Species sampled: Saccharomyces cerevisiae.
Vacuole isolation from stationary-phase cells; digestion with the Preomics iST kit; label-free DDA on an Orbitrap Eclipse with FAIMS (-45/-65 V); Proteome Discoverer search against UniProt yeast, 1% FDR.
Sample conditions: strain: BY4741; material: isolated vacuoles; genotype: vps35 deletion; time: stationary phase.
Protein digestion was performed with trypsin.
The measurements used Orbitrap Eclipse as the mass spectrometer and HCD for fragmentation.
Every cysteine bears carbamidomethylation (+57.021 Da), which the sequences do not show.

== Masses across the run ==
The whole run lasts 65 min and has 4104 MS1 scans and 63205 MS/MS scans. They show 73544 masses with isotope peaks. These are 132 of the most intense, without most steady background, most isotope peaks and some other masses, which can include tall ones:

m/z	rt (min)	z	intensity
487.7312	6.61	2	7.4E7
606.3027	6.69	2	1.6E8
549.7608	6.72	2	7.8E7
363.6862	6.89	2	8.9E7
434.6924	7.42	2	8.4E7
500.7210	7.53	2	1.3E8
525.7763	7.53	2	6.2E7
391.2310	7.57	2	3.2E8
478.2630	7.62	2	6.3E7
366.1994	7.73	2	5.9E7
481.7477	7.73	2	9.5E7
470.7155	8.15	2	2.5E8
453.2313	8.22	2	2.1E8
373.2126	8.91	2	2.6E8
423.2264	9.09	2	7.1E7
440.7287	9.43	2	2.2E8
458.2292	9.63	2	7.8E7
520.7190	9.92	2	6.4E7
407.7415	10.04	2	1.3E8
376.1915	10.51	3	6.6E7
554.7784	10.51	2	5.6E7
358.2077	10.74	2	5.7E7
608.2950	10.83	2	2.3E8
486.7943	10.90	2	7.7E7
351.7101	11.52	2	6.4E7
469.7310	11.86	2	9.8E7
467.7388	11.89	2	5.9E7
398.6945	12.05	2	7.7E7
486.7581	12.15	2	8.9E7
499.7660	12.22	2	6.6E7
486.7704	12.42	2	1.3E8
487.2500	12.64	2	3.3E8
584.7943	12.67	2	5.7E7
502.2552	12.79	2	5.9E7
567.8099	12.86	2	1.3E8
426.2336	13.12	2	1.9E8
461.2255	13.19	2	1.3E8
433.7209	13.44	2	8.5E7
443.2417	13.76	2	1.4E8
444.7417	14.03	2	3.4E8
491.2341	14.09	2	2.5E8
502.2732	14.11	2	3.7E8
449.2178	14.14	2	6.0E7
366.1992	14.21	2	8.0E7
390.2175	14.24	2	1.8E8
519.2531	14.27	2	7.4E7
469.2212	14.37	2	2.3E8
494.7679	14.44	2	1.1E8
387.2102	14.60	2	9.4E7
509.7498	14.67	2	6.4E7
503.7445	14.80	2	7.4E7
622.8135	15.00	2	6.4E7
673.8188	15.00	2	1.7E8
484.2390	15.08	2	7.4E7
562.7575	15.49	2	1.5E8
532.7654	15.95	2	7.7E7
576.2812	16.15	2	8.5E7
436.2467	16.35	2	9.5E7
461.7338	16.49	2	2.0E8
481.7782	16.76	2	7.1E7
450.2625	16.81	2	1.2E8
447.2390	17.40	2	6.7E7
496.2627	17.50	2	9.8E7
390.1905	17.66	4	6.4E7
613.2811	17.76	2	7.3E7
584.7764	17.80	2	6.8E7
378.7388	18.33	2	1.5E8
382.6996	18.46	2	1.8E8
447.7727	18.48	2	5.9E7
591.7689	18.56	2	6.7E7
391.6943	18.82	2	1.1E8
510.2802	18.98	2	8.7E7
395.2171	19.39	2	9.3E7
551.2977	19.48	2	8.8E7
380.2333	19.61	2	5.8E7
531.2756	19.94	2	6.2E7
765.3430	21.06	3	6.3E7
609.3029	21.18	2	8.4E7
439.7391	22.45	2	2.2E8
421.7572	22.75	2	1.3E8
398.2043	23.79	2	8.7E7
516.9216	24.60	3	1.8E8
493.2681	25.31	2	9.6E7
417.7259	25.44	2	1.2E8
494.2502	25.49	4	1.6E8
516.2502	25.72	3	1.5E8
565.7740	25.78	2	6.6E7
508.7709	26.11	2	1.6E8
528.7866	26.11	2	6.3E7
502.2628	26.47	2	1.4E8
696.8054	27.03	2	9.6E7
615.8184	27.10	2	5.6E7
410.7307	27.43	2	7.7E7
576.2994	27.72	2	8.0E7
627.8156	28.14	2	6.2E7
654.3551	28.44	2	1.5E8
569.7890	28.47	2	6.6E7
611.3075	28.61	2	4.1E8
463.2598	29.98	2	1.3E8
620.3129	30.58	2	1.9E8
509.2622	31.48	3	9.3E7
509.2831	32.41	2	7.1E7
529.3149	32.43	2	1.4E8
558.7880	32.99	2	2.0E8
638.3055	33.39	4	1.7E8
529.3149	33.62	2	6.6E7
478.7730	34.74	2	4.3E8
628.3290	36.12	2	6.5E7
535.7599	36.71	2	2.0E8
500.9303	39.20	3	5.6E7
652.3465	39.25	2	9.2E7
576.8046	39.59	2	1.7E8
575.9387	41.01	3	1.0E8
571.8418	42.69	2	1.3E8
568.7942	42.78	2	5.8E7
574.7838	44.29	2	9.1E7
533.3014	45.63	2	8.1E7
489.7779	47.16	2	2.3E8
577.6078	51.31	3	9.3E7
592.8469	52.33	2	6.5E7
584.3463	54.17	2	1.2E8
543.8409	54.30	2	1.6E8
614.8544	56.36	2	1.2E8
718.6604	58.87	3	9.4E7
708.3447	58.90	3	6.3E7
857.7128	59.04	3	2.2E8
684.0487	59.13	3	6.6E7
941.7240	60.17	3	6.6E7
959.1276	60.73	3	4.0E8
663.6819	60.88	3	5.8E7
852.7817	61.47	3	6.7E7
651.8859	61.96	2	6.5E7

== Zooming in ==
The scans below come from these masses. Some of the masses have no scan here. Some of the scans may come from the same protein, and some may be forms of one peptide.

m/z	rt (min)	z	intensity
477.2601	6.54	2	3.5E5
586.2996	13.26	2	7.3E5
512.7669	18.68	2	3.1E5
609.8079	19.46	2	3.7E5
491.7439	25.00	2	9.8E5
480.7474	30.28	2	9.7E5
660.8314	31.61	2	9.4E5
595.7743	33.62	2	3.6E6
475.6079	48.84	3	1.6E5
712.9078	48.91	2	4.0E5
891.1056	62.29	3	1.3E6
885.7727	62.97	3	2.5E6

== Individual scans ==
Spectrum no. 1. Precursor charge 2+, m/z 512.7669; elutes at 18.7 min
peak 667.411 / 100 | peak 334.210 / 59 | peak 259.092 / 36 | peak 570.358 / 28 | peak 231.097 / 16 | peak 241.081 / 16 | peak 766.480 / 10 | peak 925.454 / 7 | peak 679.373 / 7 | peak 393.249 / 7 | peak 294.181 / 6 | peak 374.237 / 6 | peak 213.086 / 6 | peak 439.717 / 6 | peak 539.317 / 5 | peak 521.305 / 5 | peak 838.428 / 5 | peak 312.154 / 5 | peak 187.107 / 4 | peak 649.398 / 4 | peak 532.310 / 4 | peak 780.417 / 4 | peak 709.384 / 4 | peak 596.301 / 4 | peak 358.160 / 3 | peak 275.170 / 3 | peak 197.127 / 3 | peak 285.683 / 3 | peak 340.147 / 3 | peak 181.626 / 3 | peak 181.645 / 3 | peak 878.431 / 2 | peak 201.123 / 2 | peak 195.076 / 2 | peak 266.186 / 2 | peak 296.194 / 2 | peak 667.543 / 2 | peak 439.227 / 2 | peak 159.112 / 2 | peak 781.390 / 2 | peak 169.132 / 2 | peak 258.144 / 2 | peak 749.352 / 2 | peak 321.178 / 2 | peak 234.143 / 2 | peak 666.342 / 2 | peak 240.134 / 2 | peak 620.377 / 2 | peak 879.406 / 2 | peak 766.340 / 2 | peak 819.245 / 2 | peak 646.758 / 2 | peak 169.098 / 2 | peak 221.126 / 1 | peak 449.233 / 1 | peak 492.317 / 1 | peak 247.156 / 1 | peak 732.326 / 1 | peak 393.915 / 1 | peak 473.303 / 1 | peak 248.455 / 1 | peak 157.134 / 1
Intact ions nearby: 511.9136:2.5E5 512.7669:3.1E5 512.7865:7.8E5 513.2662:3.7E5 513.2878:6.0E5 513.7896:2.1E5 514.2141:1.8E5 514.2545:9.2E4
Matched peaks: 234.143 = y2; 321.178 = y3; 449.233 = y4; 596.301 = y5; 709.384 = y6; 838.428 = y7; 925.454 = y8; 187.107 = b2; 169.098 = b2-H2O; 159.112 = a2
Best match: VSEIFQSSK (90%)
From: Protease A inhibitor 3 (PAI3, P01094)
Probable co-eluting peptide: EEVPPVVQK, charge 2, m/z 512.79; its peaks: 259.092 = b2; 275.170 = y2; 358.160 = b3; 374.237 = y3; 473.303 = y4; 570.358 = y5; 667.411 = y6; 766.480 = y7

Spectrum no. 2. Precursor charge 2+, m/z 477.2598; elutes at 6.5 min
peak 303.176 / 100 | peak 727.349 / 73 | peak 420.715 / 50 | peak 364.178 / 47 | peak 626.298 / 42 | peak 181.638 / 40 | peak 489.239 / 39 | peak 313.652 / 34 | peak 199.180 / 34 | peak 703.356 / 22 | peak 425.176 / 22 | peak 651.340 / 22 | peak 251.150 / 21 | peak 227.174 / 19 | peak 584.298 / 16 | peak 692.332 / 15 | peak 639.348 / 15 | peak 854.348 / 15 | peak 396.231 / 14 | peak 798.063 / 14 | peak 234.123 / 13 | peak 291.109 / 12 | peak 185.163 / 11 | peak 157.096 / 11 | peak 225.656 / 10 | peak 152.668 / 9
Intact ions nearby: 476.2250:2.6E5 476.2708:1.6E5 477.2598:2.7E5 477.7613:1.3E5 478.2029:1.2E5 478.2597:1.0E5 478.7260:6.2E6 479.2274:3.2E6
Matched peaks: 303.176 = y2; 489.239 = y4; 626.298 = y5; 313.652 = y5++; 727.349 = y6; 364.178 = y6++; 420.715 = y7++; 227.174 = b2; 651.340 = b6; 199.180 = a2; 425.176 = THAD internal
Best match: LLTHADQR (99%)
From: Serine/threonine-protein kinase CBK1 (CBK1, P53894)

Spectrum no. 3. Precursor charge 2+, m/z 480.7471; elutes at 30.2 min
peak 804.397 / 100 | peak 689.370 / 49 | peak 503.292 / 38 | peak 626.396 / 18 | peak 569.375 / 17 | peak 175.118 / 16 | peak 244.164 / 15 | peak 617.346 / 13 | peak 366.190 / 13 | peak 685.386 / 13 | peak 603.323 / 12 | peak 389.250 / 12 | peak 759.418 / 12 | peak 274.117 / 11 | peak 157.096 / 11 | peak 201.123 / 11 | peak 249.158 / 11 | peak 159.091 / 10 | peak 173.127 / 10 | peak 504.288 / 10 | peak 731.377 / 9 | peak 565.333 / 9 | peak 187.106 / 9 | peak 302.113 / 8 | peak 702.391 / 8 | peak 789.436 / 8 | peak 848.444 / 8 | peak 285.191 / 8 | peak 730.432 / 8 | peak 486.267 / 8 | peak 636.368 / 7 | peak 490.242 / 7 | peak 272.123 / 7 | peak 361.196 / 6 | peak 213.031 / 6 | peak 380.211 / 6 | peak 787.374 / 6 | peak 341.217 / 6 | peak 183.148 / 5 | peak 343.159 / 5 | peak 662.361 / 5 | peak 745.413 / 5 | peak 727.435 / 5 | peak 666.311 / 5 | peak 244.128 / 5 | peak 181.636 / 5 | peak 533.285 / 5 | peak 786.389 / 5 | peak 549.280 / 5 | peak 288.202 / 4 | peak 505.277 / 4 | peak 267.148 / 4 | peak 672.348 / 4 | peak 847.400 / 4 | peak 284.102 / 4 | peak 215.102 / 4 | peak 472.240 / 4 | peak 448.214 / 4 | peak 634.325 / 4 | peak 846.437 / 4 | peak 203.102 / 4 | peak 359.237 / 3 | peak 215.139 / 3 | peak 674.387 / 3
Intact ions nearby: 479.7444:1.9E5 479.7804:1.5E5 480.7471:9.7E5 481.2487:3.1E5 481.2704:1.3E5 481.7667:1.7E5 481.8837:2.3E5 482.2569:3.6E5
Matched peaks: 175.118 = y1; 288.202 = y2; 389.250 = y3; 503.292 = y4; 689.370 = y5; 804.397 = y6; 157.096 = b2; 272.123 = b3; 486.267 = y4-NH3; 672.348 = y5-NH3; 787.374 = y6-NH3; 244.128 = a3; 187.106 = VD-CO internal; 215.102 = VD internal; 215.139 = TI internal; 274.117 = DW-CO internal; 302.113 = DW internal; 159.091 = imm W
Best match: GVDWNTIR (99%)
From: Serine/threonine-protein kinase CBK1 (CBK1, P53894)

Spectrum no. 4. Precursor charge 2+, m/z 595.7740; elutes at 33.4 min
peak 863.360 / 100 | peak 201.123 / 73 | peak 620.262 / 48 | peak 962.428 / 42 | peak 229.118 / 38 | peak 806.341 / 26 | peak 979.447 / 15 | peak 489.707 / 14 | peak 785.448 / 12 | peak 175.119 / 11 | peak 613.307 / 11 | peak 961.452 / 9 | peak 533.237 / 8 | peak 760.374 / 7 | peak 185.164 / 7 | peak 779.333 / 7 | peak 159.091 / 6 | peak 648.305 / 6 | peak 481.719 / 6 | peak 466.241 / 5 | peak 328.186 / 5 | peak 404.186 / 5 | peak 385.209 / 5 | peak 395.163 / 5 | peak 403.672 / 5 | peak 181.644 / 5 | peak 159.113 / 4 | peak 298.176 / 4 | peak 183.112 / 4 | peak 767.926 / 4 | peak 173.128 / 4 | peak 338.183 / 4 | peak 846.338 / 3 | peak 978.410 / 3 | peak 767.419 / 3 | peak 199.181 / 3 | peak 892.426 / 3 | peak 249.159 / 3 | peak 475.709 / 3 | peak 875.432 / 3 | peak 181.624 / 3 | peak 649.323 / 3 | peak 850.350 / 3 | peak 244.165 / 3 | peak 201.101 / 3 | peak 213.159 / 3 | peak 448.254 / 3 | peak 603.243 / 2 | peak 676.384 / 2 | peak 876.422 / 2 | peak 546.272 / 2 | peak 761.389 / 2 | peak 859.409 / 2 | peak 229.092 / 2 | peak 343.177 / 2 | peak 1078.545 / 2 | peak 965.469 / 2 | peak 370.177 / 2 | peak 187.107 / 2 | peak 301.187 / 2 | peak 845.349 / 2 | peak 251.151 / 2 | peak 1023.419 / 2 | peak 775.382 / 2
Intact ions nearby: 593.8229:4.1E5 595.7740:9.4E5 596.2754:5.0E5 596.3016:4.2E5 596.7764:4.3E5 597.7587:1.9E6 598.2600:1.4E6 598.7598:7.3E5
Matched peaks: 175.119 = y1; 404.186 = y3; 533.237 = y4; 620.262 = y5; 806.341 = y6; 403.672 = y6++; 863.360 = y7; 962.428 = y8; 481.719 = y8++; 229.118 = b2; 328.186 = b3; 385.209 = b4; 603.243 = y5-NH3; 395.163 = y6-NH3++; 845.349 = y7-H2O; 846.338 = y7-NH3; 201.123 = a2; 185.164 = IV-CO internal; 213.159 = IV internal; 343.177 = VGW internal; 159.091 = imm W
Best match: DIVGWSENDR (99%)
From: Serine/threonine-protein phosphatase PP1-2 (GLC7, P32598)

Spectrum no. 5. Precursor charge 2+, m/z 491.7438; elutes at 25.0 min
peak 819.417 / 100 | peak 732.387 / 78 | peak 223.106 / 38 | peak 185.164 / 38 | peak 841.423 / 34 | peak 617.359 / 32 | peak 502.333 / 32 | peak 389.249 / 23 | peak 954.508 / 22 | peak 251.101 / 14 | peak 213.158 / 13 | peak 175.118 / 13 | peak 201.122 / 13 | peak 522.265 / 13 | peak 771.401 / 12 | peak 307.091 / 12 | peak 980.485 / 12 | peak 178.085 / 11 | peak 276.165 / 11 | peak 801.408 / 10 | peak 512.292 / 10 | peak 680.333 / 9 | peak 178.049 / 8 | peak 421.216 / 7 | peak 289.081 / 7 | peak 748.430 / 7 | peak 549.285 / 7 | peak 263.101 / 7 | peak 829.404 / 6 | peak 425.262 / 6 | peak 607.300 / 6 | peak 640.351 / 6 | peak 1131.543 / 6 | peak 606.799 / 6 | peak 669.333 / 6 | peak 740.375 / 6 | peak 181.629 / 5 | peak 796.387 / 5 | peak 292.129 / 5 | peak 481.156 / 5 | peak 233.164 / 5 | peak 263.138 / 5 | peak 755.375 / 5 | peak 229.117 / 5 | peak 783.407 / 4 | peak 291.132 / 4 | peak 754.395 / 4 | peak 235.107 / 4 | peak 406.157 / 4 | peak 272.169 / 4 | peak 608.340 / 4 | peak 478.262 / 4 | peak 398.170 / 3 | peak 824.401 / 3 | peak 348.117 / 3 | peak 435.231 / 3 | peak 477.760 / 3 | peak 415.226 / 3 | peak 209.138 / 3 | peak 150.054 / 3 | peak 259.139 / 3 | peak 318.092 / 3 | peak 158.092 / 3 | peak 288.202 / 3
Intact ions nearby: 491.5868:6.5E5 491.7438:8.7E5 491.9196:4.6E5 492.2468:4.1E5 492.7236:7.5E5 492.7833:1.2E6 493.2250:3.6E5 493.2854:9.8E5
Matched peaks: 175.118 = y1; 276.165 = y2; 389.249 = y3; 502.333 = y4; 617.359 = y5; 732.387 = y6; 819.417 = y7; 251.101 = b2; 481.156 = b4; 158.092 = y1-NH3; 259.139 = y2-NH3; 801.408 = y7-H2O; 348.117 = b3-H2O; 223.106 = a2; 201.122 = DI-CO internal; 229.117 = DI internal; 318.092 = SDD internal
Best match: YSDDILTR (99%)
From: Protein HIR2 (HIR2, P32480)

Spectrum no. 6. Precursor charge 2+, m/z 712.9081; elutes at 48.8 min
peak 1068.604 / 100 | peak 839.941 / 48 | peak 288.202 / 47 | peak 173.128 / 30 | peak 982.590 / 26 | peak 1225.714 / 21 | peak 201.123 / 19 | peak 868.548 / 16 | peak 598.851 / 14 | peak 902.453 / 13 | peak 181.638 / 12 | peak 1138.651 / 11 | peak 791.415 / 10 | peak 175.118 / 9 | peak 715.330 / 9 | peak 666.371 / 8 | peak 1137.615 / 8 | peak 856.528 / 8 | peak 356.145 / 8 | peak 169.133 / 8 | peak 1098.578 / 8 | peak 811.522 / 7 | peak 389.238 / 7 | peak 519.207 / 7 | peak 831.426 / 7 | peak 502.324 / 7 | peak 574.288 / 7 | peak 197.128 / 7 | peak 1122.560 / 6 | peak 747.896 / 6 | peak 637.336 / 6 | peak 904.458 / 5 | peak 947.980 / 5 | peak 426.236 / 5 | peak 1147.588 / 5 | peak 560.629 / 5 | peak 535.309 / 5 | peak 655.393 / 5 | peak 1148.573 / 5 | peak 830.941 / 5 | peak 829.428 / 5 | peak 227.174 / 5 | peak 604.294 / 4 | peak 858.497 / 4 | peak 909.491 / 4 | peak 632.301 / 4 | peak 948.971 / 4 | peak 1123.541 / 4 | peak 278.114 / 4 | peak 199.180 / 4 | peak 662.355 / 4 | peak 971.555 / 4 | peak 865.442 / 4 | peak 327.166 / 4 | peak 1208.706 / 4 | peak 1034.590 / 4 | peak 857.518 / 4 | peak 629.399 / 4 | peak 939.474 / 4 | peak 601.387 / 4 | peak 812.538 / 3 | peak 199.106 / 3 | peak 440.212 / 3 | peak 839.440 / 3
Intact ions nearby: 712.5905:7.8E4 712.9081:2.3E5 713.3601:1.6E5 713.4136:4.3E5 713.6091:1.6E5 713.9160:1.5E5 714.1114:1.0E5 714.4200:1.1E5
Matched peaks: 175.118 = y1; 288.202 = y2; 629.399 = y5; 856.528 = y7; 971.555 = y8; 1068.604 = y9; 598.851 = y10++; 655.393 = y11++; 909.491 = b8; 1137.615 = b10; 201.123 = a2; 440.212 = PDNI internal
Best match: DIKPDNILIDIR (99%)
From: Serine/threonine-protein kinase CBK1 (CBK1, P53894)

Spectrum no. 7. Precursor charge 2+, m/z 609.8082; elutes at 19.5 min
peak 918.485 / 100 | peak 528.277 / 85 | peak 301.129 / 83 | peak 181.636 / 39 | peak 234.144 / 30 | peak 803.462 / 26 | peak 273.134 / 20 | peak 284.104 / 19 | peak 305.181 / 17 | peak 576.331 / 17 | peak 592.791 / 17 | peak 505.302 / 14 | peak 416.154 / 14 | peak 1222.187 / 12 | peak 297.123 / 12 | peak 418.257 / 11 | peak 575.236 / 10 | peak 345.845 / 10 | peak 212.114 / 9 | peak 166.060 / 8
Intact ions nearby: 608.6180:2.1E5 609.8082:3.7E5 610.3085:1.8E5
Matched peaks: 234.144 = y2; 305.181 = y3; 505.302 = y5; 576.331 = y6; 803.462 = y8; 918.485 = y9; 528.277 = y10++; 301.129 = b2; 416.154 = b3; 273.134 = a2
Best match: YHDNLASLASK (99%)
From: Phosphatidylinositol 4,5-bisphosphate-binding protein SLM2 (SLM2, P53955)

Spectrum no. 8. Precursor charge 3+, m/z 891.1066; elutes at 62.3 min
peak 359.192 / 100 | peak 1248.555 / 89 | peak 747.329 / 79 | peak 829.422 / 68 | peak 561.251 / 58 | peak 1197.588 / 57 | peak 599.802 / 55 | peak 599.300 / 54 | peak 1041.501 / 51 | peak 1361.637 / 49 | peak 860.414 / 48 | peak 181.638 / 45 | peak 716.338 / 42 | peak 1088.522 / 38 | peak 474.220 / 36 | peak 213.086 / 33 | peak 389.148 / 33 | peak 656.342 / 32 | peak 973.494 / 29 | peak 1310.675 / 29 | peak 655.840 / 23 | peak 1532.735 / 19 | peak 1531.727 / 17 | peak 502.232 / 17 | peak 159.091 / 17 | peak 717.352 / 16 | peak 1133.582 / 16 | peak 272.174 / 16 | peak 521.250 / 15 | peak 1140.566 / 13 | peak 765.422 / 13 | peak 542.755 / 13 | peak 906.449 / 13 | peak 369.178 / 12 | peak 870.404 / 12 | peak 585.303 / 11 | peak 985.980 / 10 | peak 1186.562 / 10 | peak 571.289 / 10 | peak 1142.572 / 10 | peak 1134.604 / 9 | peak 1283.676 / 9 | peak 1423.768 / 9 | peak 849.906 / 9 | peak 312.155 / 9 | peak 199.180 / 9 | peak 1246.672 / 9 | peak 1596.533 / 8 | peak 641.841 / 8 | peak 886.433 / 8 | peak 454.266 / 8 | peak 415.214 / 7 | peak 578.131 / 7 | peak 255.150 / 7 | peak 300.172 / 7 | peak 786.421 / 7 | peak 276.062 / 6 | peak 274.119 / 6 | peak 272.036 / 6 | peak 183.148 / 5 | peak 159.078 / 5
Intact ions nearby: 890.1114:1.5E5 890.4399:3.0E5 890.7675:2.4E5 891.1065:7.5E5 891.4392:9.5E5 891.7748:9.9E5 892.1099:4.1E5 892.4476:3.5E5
Matched peaks: 359.192 = y3; 474.220 = y4; 561.251 = y5; 747.329 = y6; 860.414 = y7; 973.494 = y8; 1088.522 = y9; 1248.555 = y10; 1361.637 = y11; 716.338 = b6; 829.422 = b7; 415.214 = b7++; 1041.501 = b9; 521.250 = b9++; 1140.566 = b10; 1197.588 = b11; 599.300 = b11++; 1310.675 = b12; 655.840 = b12++; 1423.768 = b13; 849.906 = b15++; 906.449 = b16++; 765.422 = b7-CH4SO; 1246.672 = b12-CH4SO; 213.086 = PD internal; 272.174 = LW-CO internal; 274.119 = LC internal; 276.062 = CD internal; 300.172 = LW internal; 312.155 = PDV internal; 369.178 = PDVG internal; 389.148 = LCD internal; 502.232 = LLCD internal; 159.091 = imm W; 599.802 = b11++ iso1; 656.342 = b12++ iso1
Best match: VM(ox)RPTDIPDVGLLCDLLWSDPDK (99%)
From: Serine/threonine-protein phosphatase PP1-2 (GLC7, P32598)

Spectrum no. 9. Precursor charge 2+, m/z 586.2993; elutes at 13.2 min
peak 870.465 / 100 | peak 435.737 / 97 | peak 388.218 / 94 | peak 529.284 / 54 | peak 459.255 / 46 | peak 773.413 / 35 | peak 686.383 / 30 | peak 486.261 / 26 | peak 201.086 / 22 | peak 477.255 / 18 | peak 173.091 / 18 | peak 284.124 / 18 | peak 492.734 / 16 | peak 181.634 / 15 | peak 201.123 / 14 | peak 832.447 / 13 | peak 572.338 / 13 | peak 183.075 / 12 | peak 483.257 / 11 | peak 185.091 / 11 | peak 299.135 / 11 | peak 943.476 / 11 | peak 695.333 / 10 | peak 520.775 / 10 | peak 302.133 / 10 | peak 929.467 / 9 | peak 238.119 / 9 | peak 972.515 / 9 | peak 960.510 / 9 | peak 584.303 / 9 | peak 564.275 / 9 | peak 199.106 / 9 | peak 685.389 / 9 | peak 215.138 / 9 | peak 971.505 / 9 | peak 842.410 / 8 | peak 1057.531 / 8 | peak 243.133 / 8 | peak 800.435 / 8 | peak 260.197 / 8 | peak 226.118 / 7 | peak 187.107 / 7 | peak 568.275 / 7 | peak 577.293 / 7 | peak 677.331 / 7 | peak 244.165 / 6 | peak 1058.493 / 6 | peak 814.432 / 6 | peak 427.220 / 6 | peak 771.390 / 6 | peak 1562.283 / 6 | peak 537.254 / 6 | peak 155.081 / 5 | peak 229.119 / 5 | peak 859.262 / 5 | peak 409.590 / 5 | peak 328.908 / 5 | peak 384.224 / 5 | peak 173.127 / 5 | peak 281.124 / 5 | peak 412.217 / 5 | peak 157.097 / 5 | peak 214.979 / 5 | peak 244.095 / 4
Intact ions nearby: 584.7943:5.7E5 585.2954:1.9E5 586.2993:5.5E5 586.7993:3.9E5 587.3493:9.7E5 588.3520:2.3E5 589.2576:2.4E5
Matched peaks: 388.218 = y4; 459.255 = y5; 572.338 = y6; 686.383 = y7; 773.413 = y8; 870.465 = y9; 435.737 = y9++; 971.505 = y10; 486.261 = y10++; 201.086 = b2; 302.133 = b3; 427.220 = y9-NH3++; 477.255 = y10-H2O++; 183.075 = b2-H2O; 284.124 = b3-H2O; 695.333 = b7-H2O; 173.091 = a2; 577.293 = parent-H2O++; 155.081 = PG internal; 157.097 = PS-CO internal; 185.091 = PS internal; 199.106 = TP internal; 226.118 = APG internal; 281.124 = PSN-H2O internal; 299.135 = PSN internal; 412.217 = PSNI internal; 483.257 = PSNIA internal; 972.515 = y10 iso1
Best match: EATPSNIAPGSK (99%)
From: Protein HIR2 (HIR2, P32480)

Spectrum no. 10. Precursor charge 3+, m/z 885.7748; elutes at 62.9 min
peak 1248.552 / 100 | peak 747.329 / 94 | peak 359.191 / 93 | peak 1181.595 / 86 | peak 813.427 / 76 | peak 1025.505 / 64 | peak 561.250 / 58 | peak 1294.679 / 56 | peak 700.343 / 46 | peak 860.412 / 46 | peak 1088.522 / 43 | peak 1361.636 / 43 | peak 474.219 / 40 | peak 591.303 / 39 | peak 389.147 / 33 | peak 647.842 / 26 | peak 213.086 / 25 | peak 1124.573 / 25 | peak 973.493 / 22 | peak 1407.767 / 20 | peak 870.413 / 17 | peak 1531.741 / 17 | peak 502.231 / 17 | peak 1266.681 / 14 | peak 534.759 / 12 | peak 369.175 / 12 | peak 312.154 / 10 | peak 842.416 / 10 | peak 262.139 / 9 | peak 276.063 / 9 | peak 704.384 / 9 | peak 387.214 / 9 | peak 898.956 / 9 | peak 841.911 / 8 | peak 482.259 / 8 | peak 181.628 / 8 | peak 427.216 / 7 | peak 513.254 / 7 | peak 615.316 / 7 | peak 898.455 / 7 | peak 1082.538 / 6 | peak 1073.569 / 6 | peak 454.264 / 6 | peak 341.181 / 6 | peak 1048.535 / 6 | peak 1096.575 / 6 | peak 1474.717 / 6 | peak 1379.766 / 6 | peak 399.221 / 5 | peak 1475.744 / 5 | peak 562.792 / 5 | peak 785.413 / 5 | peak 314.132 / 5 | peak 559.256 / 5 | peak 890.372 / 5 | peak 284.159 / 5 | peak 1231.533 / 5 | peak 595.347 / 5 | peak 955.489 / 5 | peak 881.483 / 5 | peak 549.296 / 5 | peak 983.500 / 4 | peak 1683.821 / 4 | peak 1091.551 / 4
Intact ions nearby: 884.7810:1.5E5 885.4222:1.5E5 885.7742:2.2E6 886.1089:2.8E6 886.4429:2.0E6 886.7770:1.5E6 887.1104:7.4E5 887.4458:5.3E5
Relative to scan 8, this peptide measures about 16.00 Da lighter. The peaks in common include scan 8's y4, y5, y6, y7, y8, y9, y10 and y11. Shifted by that mass, divided by the ion's charge: scan 8's b6 to 700.343, b7 to 813.427, b9 to 1025.505, b9++ to 513.254, b10 to 1124.573.
Matched peaks: 262.139 = y2; 359.191 = y3; 474.219 = y4; 561.250 = y5; 747.329 = y6; 860.412 = y7; 973.493 = y8; 1088.522 = y9; 1248.552 = y10; 1361.636 = y11; 1474.717 = y12; 1531.741 = y13; 387.214 = b3; 700.343 = b6; 813.427 = b7; 1025.505 = b9; 513.254 = b9++; 1124.573 = b10; 562.792 = b10++; 1181.595 = b11; 591.303 = b11++; 1294.679 = b12; 647.842 = b12++; 1407.767 = b13; 704.384 = b13++; 841.911 = b15++; 898.455 = b16++; 1091.551 = b19++; 341.181 = y3-H2O; 955.489 = y8-H2O; 1231.533 = y10-NH3; 284.159 = b5-H2O++; 1082.538 = b19-H2O++; 1096.575 = a10; 1266.681 = a12; 1379.766 = a13; 213.086 = PD internal; 276.063 = CD internal; 312.154 = PDV internal; 314.132 = PTD internal; 369.175 = PDVG internal; 389.147 = LCD internal; 427.216 = PTDI internal; 482.259 = PDVGL internal; 502.231 = LLCD internal; 595.347 = PDVGLL internal; 842.416 = b15++ iso1; 898.956 = b16++ iso1
Best match: VMRPTDIPDVGLLCDLLWSDPDK (99%)
From: Serine/threonine-protein phosphatase PP1-2 (GLC7, P32598)

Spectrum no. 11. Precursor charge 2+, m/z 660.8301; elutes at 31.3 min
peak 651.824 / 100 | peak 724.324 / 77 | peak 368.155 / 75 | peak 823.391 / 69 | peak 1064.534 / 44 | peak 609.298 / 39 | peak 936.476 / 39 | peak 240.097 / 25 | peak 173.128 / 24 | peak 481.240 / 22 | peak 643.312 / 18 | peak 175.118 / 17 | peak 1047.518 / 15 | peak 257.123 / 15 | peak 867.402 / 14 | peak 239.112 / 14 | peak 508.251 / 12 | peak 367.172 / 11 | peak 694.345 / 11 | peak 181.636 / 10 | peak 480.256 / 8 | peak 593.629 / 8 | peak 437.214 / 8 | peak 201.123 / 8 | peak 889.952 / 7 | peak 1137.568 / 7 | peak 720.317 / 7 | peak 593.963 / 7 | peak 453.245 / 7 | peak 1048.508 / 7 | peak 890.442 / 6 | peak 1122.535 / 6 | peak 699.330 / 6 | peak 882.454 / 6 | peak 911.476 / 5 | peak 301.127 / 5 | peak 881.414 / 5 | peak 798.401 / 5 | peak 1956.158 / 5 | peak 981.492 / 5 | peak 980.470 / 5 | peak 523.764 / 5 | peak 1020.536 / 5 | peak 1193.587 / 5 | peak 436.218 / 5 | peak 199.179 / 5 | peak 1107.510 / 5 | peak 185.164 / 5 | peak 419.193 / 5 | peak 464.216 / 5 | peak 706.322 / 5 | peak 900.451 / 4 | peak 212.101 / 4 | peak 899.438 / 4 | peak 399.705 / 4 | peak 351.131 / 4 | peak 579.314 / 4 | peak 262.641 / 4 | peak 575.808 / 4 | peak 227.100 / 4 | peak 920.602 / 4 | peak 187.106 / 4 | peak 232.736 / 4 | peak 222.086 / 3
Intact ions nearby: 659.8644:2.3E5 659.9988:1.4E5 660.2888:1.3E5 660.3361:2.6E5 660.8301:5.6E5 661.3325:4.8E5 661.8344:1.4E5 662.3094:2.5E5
Matched peaks: 175.118 = y1; 437.214 = y3; 508.251 = y4; 609.298 = y5; 724.324 = y6; 823.391 = y7; 936.476 = y8; 1064.534 = y9; 257.123 = b2; 1047.518 = y9-NH3; 523.764 = y9-H2O++; 239.112 = b2-H2O; 240.097 = b2-NH3; 367.172 = b3-H2O; 368.155 = b3-NH3; 480.256 = b4-H2O; 481.240 = b4-NH3; 694.345 = b6-H2O; 651.824 = parent-H2O++
Best match: QQQLVDTAFDR (99%)
From: Protein HIR2 (HIR2, P32480)

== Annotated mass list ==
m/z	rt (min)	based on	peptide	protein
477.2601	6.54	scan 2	LLTHADQR	CBK1
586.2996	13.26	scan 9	EATPSNIAPGSK	HIR2
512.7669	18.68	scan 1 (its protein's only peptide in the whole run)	VSEIFQSSK	PAI3 (rests on one peptide)
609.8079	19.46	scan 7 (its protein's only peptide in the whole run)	YHDNLASLASK	SLM2 (rests on one peptide)
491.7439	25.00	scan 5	YSDDILTR	HIR2
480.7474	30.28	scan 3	GVDWNTIR	CBK1
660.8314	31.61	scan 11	QQQLVDTAFDR	HIR2
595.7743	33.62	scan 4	DIVGWSENDR	GLC7
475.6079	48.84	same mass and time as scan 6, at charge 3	DIKPDNILIDIR	CBK1
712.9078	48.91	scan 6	DIKPDNILIDIR	CBK1
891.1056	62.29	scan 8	VM(ox)RPTDIPDVGLLCDLLWSDPDK	GLC7
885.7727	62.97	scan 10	VMRPTDIPDVGLLCDLLWSDPDK	GLC7

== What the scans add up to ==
- Scans 2, 3 and 6: 3 peptides of Serine/threonine-protein kinase CBK1 (CBK1, P53894). These scans cover residues 475-486, 649-656 and 674-681 of its 756 residues.
- Scans 4, 8 and 10: 2 peptides of Serine/threonine-protein phosphatase PP1-2 (GLC7, P32598). These scans cover residues 188-220 of its 312 residues.
- Scans 5, 9 and 11: 3 peptides of Protein HIR2 (HIR2, P32480). These scans cover residues 39-49, 458-469 and 640-647 of its 875 residues.